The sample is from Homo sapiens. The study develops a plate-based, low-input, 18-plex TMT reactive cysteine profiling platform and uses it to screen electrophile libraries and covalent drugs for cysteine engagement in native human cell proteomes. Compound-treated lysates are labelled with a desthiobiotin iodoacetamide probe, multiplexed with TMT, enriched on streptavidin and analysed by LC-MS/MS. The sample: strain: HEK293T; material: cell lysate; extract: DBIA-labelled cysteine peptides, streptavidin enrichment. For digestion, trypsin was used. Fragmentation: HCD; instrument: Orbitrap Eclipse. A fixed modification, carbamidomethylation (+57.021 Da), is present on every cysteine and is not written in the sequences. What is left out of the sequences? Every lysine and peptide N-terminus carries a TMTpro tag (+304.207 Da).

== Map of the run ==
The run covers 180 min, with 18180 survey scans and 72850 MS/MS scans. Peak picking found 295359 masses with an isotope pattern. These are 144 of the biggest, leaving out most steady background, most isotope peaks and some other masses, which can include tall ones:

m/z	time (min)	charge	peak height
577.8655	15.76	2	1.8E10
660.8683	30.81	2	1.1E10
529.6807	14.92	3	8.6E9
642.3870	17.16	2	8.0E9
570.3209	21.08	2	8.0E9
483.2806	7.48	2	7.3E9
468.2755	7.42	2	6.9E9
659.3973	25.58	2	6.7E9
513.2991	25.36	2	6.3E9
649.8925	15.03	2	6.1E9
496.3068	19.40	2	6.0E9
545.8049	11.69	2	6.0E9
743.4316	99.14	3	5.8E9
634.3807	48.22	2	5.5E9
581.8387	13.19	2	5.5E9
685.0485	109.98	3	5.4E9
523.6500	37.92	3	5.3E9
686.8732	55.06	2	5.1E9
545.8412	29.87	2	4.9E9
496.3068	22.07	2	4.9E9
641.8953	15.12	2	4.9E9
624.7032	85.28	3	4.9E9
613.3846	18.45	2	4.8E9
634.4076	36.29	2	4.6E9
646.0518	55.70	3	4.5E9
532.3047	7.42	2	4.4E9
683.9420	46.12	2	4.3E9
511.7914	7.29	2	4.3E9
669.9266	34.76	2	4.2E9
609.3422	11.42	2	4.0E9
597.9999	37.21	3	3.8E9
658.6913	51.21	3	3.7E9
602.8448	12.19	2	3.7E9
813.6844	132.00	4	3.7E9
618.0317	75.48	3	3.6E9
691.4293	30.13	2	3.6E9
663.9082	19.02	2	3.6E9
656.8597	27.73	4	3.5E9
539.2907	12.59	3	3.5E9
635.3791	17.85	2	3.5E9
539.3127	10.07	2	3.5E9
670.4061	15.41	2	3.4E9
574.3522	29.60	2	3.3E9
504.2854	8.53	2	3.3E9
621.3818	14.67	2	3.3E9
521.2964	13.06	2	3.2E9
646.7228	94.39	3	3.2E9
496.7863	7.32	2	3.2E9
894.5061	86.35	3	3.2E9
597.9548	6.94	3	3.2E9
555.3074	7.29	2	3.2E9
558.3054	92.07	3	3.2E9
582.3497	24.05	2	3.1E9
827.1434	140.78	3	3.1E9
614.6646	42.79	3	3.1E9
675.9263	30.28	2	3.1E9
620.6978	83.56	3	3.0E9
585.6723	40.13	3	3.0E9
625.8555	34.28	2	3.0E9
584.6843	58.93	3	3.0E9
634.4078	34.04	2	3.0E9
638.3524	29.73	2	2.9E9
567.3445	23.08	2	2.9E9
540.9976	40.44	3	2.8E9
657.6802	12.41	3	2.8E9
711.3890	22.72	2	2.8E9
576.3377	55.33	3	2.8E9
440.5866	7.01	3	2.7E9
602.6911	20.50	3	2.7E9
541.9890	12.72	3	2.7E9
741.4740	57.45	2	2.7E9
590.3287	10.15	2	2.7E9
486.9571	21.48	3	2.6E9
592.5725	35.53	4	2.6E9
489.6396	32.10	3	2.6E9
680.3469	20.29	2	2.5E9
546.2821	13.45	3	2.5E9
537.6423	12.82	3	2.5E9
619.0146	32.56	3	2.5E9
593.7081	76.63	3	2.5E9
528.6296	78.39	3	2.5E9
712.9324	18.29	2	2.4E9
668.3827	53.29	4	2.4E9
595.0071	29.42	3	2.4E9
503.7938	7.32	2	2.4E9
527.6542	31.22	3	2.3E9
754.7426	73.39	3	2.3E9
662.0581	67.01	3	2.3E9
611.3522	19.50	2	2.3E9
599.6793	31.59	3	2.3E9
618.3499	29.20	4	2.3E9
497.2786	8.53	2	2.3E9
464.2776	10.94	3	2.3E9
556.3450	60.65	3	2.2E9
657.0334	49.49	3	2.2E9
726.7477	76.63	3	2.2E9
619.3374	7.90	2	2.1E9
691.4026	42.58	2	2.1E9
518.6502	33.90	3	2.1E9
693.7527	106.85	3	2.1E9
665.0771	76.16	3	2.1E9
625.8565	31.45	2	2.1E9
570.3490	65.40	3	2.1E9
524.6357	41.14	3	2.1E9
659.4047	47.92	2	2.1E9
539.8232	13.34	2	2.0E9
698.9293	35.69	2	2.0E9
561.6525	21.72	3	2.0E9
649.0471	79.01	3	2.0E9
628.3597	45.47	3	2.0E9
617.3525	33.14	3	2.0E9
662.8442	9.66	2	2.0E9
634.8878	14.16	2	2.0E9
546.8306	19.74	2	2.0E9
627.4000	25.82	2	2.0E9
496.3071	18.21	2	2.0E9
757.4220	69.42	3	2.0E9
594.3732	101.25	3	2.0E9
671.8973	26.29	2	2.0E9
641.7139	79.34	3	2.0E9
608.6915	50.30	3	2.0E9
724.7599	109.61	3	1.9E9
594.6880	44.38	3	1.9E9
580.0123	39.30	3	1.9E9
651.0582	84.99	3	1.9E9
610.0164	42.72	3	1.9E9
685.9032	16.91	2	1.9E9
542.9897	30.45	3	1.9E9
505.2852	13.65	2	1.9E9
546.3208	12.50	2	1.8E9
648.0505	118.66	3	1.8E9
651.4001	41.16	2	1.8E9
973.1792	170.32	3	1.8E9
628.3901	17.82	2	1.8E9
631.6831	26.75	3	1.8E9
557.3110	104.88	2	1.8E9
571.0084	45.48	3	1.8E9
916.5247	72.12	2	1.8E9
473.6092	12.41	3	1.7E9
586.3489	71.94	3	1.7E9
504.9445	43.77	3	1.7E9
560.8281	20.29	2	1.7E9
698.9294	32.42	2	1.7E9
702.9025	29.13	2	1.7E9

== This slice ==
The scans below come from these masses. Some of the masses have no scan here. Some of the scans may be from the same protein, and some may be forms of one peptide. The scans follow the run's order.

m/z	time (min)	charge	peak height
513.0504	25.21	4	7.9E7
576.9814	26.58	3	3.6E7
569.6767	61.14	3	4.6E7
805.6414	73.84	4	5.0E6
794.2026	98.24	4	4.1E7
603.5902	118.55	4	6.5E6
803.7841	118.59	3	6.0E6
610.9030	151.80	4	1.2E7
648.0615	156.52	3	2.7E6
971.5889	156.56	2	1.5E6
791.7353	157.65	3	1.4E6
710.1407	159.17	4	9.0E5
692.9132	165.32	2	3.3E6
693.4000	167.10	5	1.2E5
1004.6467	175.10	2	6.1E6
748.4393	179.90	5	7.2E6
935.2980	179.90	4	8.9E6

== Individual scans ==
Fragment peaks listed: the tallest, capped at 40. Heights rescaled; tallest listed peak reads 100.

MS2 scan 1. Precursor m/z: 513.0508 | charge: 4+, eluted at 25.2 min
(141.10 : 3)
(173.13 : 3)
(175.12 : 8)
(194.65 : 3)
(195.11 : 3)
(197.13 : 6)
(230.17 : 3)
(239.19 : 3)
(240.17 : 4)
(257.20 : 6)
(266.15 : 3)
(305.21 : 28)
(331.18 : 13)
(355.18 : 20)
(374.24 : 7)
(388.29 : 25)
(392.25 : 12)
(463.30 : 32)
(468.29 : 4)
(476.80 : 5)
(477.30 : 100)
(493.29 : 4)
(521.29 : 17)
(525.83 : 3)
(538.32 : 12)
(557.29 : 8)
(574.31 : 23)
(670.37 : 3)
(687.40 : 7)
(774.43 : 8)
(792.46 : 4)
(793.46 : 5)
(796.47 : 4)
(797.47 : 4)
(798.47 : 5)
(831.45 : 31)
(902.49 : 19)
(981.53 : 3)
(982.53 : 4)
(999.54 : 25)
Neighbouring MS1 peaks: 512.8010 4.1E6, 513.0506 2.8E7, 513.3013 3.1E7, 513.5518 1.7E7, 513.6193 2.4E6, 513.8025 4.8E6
Labelled peaks:
m/z 175.12: y1
m/z 305.21: intact tag
m/z 477.30: b2
m/z 538.32: b7^2
m/z 557.29: y4-NH3
m/z 574.31: y4
m/z 670.37: y5-NH3
m/z 687.40: y5
m/z 774.43: y6
Ranking:
- TASIELRVTSLNR(cit)QR - 0.45
Protein: Nuclear pore complex protein Nup205 (NUP205, Q92621), if the peptide is right

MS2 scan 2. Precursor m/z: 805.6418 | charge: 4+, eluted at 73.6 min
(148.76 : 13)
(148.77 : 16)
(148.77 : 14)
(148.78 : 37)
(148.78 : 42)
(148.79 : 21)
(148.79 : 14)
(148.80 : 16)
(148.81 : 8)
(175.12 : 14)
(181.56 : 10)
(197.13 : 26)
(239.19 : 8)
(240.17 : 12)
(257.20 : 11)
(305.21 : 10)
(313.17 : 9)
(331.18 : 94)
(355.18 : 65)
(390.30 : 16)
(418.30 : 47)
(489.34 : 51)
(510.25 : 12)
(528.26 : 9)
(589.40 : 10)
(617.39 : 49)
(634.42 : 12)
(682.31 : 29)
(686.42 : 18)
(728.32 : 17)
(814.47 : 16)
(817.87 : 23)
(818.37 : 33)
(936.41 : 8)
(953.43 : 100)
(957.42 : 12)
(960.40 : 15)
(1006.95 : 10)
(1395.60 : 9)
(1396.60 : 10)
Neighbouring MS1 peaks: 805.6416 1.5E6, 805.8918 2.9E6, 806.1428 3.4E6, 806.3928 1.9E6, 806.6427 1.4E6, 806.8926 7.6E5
Labelled peaks:
m/z 175.12: y1
m/z 305.21: intact tag
m/z 510.25: y4
m/z 728.32: y6
m/z 936.41: y8-NH3
m/z 953.43: y8
m/z 1395.60: y12
m/z 1396.60: y12 13C
Ranking:
- VRLAQCQVYDMRPETDPQSMFGMR - 0.60
Protein: Nuclear pore complex protein Nup205 (NUP205, Q92621), if the peptide is right

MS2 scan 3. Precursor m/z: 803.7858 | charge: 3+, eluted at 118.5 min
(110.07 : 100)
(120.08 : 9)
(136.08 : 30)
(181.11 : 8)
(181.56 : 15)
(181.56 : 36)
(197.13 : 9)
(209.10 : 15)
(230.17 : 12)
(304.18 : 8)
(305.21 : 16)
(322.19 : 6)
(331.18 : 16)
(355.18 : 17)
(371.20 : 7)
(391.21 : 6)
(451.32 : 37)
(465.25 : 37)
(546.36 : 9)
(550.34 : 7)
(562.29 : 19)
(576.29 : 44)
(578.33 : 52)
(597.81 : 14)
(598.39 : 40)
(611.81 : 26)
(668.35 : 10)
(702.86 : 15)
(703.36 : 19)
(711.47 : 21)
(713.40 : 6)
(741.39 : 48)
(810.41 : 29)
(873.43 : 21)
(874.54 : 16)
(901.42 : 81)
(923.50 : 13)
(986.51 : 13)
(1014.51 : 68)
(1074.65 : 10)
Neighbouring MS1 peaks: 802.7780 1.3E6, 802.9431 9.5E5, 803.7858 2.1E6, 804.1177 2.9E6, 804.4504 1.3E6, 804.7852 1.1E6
Labelled peaks:
m/z 110.07: Imm-H
m/z 120.08: Imm-F
m/z 136.08: Imm-Y
m/z 181.11: int(HA-CO)
m/z 209.10: int(HA)
m/z 305.21: intact tag
m/z 322.19: int(IHA)
m/z 451.32: y1
m/z 465.25: b1
m/z 550.34: a2
m/z 576.29: b6^2
m/z 578.33: b2
m/z 598.39: y2
m/z 611.81: b7^2
m/z 668.35: b8^2
m/z 702.86: b9-H2O^2
m/z 703.36: b9-H2O^2 13C
m/z 711.47: y3
m/z 713.40: a3
m/z 741.39: b3
m/z 873.43: a4
m/z 874.54: y4
m/z 901.42: b4
m/z 986.51: a5
m/z 1014.51: b5
m/z 1074.65: y6
Ranking:
- CIYCIHALSLYLFK - 0.99
Protein: Ras GTPase-activating-like protein IQGAP1 (IQGAP1, P46940)

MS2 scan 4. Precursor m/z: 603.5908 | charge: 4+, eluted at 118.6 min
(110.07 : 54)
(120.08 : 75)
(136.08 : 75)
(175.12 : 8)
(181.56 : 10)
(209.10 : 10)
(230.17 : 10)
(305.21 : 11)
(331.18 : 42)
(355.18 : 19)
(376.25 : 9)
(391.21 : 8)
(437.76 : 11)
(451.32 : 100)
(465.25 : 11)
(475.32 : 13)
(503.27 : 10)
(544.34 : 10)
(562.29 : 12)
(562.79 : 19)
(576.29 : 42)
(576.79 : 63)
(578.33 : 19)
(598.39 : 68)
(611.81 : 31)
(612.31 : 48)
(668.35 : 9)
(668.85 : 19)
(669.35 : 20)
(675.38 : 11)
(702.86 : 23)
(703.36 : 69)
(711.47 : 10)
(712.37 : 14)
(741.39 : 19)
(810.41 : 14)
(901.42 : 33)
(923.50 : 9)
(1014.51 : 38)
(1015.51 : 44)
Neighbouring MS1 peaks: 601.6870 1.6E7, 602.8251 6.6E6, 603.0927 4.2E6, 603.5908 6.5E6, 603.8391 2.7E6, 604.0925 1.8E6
Labelled peaks:
m/z 110.07: Imm-H
m/z 120.08: Imm-F
m/z 136.08: Imm-Y
m/z 209.10: int(HA)
m/z 305.21: intact tag
m/z 451.32: y1
m/z 465.25: b1
m/z 576.29: b6^2
m/z 576.79: b6^2 13C
m/z 578.33: b2
m/z 598.39: y2
m/z 611.81: b7^2
m/z 612.31: b7^2 13C
m/z 668.35: b8^2
m/z 668.85: b8^2 13C
m/z 669.35: b8^2 13C2
m/z 702.86: b9-H2O^2
m/z 703.36: b9-H2O^2 13C
m/z 711.47: y3
m/z 741.39: b3
m/z 901.42: b4
m/z 1014.51: b5
m/z 1015.51: b5 13C
Ranking:
- CIYCIHALSLYLFK as its M+2 isotope - 0.99
Protein: Ras GTPase-activating-like protein IQGAP1 (IQGAP1, P46940)

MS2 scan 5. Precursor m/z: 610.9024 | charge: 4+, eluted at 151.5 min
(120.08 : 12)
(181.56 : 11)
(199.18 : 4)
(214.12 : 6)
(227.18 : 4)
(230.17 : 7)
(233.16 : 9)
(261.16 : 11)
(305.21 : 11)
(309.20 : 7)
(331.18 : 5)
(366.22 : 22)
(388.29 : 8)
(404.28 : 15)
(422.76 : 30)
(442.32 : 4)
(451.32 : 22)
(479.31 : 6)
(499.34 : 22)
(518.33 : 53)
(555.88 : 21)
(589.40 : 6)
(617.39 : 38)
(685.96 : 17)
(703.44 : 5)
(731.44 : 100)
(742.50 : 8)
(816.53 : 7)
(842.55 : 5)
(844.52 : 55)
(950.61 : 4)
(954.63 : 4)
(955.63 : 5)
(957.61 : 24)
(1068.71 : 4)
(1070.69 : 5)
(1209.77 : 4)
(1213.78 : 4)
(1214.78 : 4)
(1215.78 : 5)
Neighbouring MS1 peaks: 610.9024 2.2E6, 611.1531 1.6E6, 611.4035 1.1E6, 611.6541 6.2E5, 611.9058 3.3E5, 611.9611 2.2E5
Labelled peaks:
m/z 120.08: Imm-F
m/z 199.18: int(LL-CO)
m/z 214.12: int(NV)
m/z 227.18: int(LL)
m/z 233.16: int(IF-CO)
m/z 261.16: int(IF)
m/z 305.21: intact tag
m/z 404.28: b1
m/z 442.32: y2^2
m/z 451.32: y1
m/z 499.34: y3^2
m/z 518.33: b2
m/z 555.88: y4^2
m/z 589.40: a3
m/z 617.39: b3
m/z 685.96: y6^2
m/z 703.44: a4
m/z 731.44: b4
m/z 742.50: y7^2
m/z 816.53: a5
m/z 844.52: b5
m/z 957.61: b6
m/z 1070.69: b7
Ranking:
- VNVNLLIFLLNKK - 0.99
Protein: Ras GTPase-activating-like protein IQGAP1 (IQGAP1, P46940) (or a close relative)

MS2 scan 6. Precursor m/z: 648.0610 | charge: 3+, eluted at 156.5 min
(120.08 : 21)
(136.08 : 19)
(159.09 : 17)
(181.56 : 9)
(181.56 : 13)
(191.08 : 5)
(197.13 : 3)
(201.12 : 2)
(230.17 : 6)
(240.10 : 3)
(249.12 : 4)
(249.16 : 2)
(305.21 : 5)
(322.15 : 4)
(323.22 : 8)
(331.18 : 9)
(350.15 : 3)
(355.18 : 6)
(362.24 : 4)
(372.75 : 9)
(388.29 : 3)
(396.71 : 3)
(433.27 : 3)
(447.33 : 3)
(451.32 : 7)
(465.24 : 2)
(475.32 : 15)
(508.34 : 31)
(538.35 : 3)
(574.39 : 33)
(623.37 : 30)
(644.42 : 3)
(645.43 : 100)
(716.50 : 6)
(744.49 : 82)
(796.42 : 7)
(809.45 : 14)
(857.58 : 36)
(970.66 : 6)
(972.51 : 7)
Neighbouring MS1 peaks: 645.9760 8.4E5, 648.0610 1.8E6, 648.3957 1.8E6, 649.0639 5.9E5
Labelled peaks:
m/z 136.08: Imm-Y
m/z 159.09: Imm-W
m/z 305.21: intact tag
m/z 322.15: int(YW-CO)
m/z 350.15: int(YW)
m/z 362.24: b1
m/z 396.71: y4-NH3^2
m/z 447.33: a2
m/z 451.32: y1
m/z 475.32: b2
m/z 508.34: y2
m/z 574.39: b3
m/z 623.37: y3
m/z 645.43: b4
m/z 716.50: a5
m/z 744.49: b5
m/z 809.45: y4
m/z 857.58: b6
m/z 970.66: b7
m/z 972.51: y5
Ranking:
- GLVAVLLYWDGK - 0.99
Protein: Nuclear pore complex protein Nup205 (NUP205, Q92621)

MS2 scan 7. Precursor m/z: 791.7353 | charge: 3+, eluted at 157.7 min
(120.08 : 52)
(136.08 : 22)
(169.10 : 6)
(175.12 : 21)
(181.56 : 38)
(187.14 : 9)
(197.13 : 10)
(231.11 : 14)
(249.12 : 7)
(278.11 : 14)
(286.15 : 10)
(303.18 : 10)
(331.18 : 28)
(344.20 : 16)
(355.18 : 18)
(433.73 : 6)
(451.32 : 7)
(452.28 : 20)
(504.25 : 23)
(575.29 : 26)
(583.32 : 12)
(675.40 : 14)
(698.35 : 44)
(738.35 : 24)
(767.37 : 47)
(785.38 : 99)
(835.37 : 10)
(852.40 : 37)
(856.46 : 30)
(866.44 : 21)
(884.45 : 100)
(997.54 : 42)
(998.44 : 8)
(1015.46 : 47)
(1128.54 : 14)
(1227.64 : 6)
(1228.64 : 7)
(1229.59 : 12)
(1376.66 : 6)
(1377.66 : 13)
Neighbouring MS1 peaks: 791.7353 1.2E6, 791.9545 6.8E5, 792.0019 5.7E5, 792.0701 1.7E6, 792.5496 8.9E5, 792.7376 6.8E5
Labelled peaks:
m/z 120.08: Imm-F
m/z 136.08: Imm-Y
m/z 175.12: y1
m/z 231.11: int(FT-H2O)
m/z 249.12: int(FT)
m/z 278.11: int(YN)
m/z 286.15: y2-NH3
m/z 303.18: y2
m/z 452.28: b1
m/z 504.25: y4
m/z 575.29: y5
m/z 583.32: b2
m/z 698.35: b3
m/z 738.35: y6
m/z 767.37: b4-H2O
m/z 785.38: b4
m/z 835.37: y7-NH3
m/z 852.40: y7
m/z 856.46: a5
m/z 866.44: b5-H2O
m/z 884.45: b5
m/z 997.54: b6
m/z 998.44: y8-NH3
m/z 1015.46: y8
m/z 1128.54: y9
m/z 1227.64: b8-H2O
m/z 1228.64: b8-H2O 13C
m/z 1229.59: y10
m/z 1376.66: y11
Ranking:
- FMDSVIFTLYNYASNQR - 0.99
Protein: Ras GTPase-activating-like protein IQGAP1 (IQGAP1, P46940)

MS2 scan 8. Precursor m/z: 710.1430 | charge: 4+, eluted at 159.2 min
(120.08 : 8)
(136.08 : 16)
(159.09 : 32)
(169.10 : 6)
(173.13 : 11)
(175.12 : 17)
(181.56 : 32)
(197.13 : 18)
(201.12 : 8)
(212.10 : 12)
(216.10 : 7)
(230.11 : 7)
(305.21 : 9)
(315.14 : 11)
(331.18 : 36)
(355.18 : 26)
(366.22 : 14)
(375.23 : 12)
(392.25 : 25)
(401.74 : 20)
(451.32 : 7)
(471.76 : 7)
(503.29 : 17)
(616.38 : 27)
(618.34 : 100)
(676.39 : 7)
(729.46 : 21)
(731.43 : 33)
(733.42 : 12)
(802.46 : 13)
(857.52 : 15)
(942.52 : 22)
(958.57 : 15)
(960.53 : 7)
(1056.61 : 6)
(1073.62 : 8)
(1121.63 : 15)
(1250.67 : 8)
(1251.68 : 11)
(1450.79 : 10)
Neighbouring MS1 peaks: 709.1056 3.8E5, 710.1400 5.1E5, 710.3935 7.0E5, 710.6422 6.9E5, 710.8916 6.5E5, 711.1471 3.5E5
Labelled peaks:
m/z 136.08: Imm-Y
m/z 159.09: Imm-W
m/z 173.13: int(SL-CO)
m/z 175.12: y1
m/z 201.12: int(SL)
m/z 212.10: int(TQ-H2O)
m/z 216.10: int(QS)
m/z 230.11: int(TQ)
m/z 305.21: intact tag
m/z 315.14: int(WQ)
m/z 375.23: y3
m/z 392.25: b1
m/z 503.29: y4
m/z 616.38: y5
m/z 618.34: b3
m/z 729.46: y6
m/z 731.43: b4
m/z 802.46: b5
m/z 857.52: y7
m/z 942.52: b7-H2O
m/z 958.57: y8
m/z 960.53: b7
m/z 1073.62: b8
m/z 1121.63: y9
m/z 1250.67: y10
m/z 1251.68: y10 13C
m/z 1450.79: y12
Ranking:
- SPEIAASLWQSLEYTQILQTVR - 0.99
Protein: Nuclear pore complex protein Nup205 (NUP205, Q92621)

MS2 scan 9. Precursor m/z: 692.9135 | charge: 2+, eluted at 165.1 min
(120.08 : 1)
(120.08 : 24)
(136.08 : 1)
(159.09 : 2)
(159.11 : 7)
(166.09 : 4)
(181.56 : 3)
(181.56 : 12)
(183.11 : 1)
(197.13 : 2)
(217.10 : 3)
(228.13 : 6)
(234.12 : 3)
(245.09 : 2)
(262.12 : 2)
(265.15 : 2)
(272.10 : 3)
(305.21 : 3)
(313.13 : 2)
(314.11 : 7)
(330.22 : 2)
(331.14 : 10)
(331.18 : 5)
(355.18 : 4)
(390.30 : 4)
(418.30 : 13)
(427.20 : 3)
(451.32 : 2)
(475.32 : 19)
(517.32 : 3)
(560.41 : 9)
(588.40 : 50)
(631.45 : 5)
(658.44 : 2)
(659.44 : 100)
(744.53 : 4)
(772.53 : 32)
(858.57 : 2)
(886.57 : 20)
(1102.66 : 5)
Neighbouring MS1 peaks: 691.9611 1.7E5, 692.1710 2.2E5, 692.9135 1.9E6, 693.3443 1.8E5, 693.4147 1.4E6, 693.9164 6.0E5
Labelled peaks:
m/z 120.08: Imm-F
m/z 166.09: y1
m/z 228.13: int(LN)
m/z 234.12: int(NF-CO)
m/z 262.12: int(NF)
m/z 265.15: y2
m/z 305.21: intact tag
m/z 390.30: a1
m/z 418.30: b1
m/z 475.32: b2
m/z 560.41: a3
m/z 588.40: b3
m/z 631.45: a4
m/z 659.44: b4
m/z 744.53: a5
m/z 772.53: b5
m/z 858.57: a6
m/z 886.57: b6
m/z 1102.66: b8-H2O
Ranking:
- LGLALNFSVF - 0.99
Protein: 14-3-3 protein zeta/delta (YWHAZ, P63104) (or a close relative)

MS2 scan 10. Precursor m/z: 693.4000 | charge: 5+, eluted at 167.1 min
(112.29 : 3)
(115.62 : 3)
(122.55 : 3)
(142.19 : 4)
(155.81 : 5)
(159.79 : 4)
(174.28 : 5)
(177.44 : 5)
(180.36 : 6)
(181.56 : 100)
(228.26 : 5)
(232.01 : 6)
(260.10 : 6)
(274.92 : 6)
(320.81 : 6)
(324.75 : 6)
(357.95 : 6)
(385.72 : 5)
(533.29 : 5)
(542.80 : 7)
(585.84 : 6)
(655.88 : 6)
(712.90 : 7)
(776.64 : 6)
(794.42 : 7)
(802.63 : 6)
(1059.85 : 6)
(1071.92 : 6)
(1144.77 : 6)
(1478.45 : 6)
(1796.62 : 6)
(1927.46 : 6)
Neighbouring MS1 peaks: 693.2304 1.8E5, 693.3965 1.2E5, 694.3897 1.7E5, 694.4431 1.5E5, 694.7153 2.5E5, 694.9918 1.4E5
Labelled peaks:
m/z 542.80: b7^2
m/z 655.88: b9^2
m/z 712.90: b10^2
m/z 794.42: y6
Ranking:
- AVQHCLALLNLTLQKENLFMDLLR as its M+1 isotope - 0.60
Protein: Nuclear pore complex protein Nup205 (NUP205, Q92621), if the peptide is right

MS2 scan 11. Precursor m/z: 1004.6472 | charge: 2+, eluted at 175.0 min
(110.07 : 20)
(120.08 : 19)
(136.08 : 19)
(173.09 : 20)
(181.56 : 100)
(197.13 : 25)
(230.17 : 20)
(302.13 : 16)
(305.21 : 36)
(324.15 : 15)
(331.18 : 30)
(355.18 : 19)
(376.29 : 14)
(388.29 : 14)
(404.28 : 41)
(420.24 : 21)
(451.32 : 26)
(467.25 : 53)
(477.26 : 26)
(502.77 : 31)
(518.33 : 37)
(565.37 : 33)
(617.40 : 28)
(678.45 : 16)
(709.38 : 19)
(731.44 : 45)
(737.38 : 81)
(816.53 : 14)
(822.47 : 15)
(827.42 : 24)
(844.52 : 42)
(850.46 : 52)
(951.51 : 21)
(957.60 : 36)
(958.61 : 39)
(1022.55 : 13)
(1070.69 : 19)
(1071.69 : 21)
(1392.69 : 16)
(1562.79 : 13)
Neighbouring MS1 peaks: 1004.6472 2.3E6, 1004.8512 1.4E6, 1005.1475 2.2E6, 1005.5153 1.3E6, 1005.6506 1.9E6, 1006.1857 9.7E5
Against scan 5, the neutral mass is about 432.30 Da lighter. The peaks in common include that scan's b1, b2, b3, b4, b5, b6, b7 and y1.
Labelled peaks:
m/z 120.08: Imm-F
m/z 305.21: intact tag
m/z 376.29: a1
m/z 404.28: b1
m/z 451.32: y1
m/z 518.33: b2
m/z 565.37: y2
m/z 617.40: b3
m/z 678.45: y3
m/z 731.44: b4
m/z 816.53: a5
m/z 844.52: b5
m/z 957.60: b6
m/z 958.61: b6 13C
m/z 1070.69: b7
m/z 1071.69: b7 13C
Ranking:
- VNVNLLIFLLNK - 0.99
Protein: Ras GTPase-activating-like protein IQGAP1 (IQGAP1, P46940) (or a close relative)

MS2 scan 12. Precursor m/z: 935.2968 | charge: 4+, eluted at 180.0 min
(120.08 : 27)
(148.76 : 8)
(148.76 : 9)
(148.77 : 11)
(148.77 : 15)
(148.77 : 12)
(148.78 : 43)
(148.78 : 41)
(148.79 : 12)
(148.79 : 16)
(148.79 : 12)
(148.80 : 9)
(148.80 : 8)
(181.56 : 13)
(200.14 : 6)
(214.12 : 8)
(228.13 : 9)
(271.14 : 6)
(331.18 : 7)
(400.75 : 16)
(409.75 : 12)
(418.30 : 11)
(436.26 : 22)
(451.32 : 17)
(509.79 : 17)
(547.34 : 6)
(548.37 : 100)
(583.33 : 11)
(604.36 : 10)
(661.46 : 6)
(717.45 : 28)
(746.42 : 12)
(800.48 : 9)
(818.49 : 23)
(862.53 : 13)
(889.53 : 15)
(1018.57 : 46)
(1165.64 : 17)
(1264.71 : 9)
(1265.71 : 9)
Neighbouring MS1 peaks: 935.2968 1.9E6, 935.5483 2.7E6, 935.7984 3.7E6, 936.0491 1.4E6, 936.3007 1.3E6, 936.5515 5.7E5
Labelled peaks:
m/z 120.08: Imm-F
m/z 200.14: int(NL-CO)
m/z 214.12: int(VN)
m/z 228.13: int(NL)
m/z 271.14: int(NVG)
m/z 418.30: b1
m/z 451.32: y1
m/z 547.34: b2
m/z 548.37: y2
m/z 604.36: b3
m/z 661.46: y3
m/z 717.45: b4
m/z 800.48: b5-H2O
m/z 818.49: b5
m/z 862.53: y5
m/z 889.53: b6
m/z 1018.57: b7
m/z 1165.64: b8
m/z 1264.71: b9
m/z 1265.71: b9 13C
Ranking:
- IEGLTAEFVNLEFLSLINVGLISVSNLPK - 0.90
Protein: Acidic leucine-rich nuclear phosphoprotein 32 family member B (ANP32B, Q92688)

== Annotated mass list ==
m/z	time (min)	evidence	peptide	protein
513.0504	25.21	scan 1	TASIELRVTSLNR(cit)QR (only a guess)	NUP205, if the peptide is right
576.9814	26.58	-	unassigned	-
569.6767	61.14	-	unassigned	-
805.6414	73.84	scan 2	VRLAQCQVYDMRPETDPQSMFGMR (uncertain)	NUP205, if the peptide is right
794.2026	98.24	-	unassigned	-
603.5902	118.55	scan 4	CIYCIHALSLYLFK as its M+2 isotope	IQGAP1
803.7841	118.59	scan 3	CIYCIHALSLYLFK	IQGAP1
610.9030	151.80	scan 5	VNVNLLIFLLNKK	IQGAP1 (or a close relative)
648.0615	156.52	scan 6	GLVAVLLYWDGK	NUP205
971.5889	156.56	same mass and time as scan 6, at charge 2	GLVAVLLYWDGK	NUP205
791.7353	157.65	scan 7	FMDSVIFTLYNYASNQR	IQGAP1
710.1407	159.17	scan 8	SPEIAASLWQSLEYTQILQTVR	NUP205
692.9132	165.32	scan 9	LGLALNFSVF	YWHAZ (or a close relative)
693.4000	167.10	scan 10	AVQHCLALLNLTLQKENLFMDLLR as its M+1 isotope (uncertain)	NUP205, if the peptide is right
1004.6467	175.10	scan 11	VNVNLLIFLLNK	IQGAP1 (or a close relative)
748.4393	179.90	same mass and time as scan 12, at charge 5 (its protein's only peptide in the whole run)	IEGLTAEFVNLEFLSLINVGLISVSNLPK	ANP32B (rests on one peptide)
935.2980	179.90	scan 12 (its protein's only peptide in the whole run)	IEGLTAEFVNLEFLSLINVGLISVSNLPK	ANP32B (rests on one peptide)

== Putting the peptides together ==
- Scans 3, 4, 5, 7 and 11: 4 peptides of Ras GTPase-activating-like protein IQGAP1 (IQGAP1, P46940). These scans cover residues 148-161, 1001-1017 and 1641-1653 of its 1657 residues. 2 of the peptides could also come from a close relative.
- Scans 6 and 8: 2 peptides of Nuclear pore complex protein Nup205 (NUP205, Q92621). These scans cover residues 128-139 and 656-677 of its 2012 residues. Scans 1, 2 and 10 may belong here too.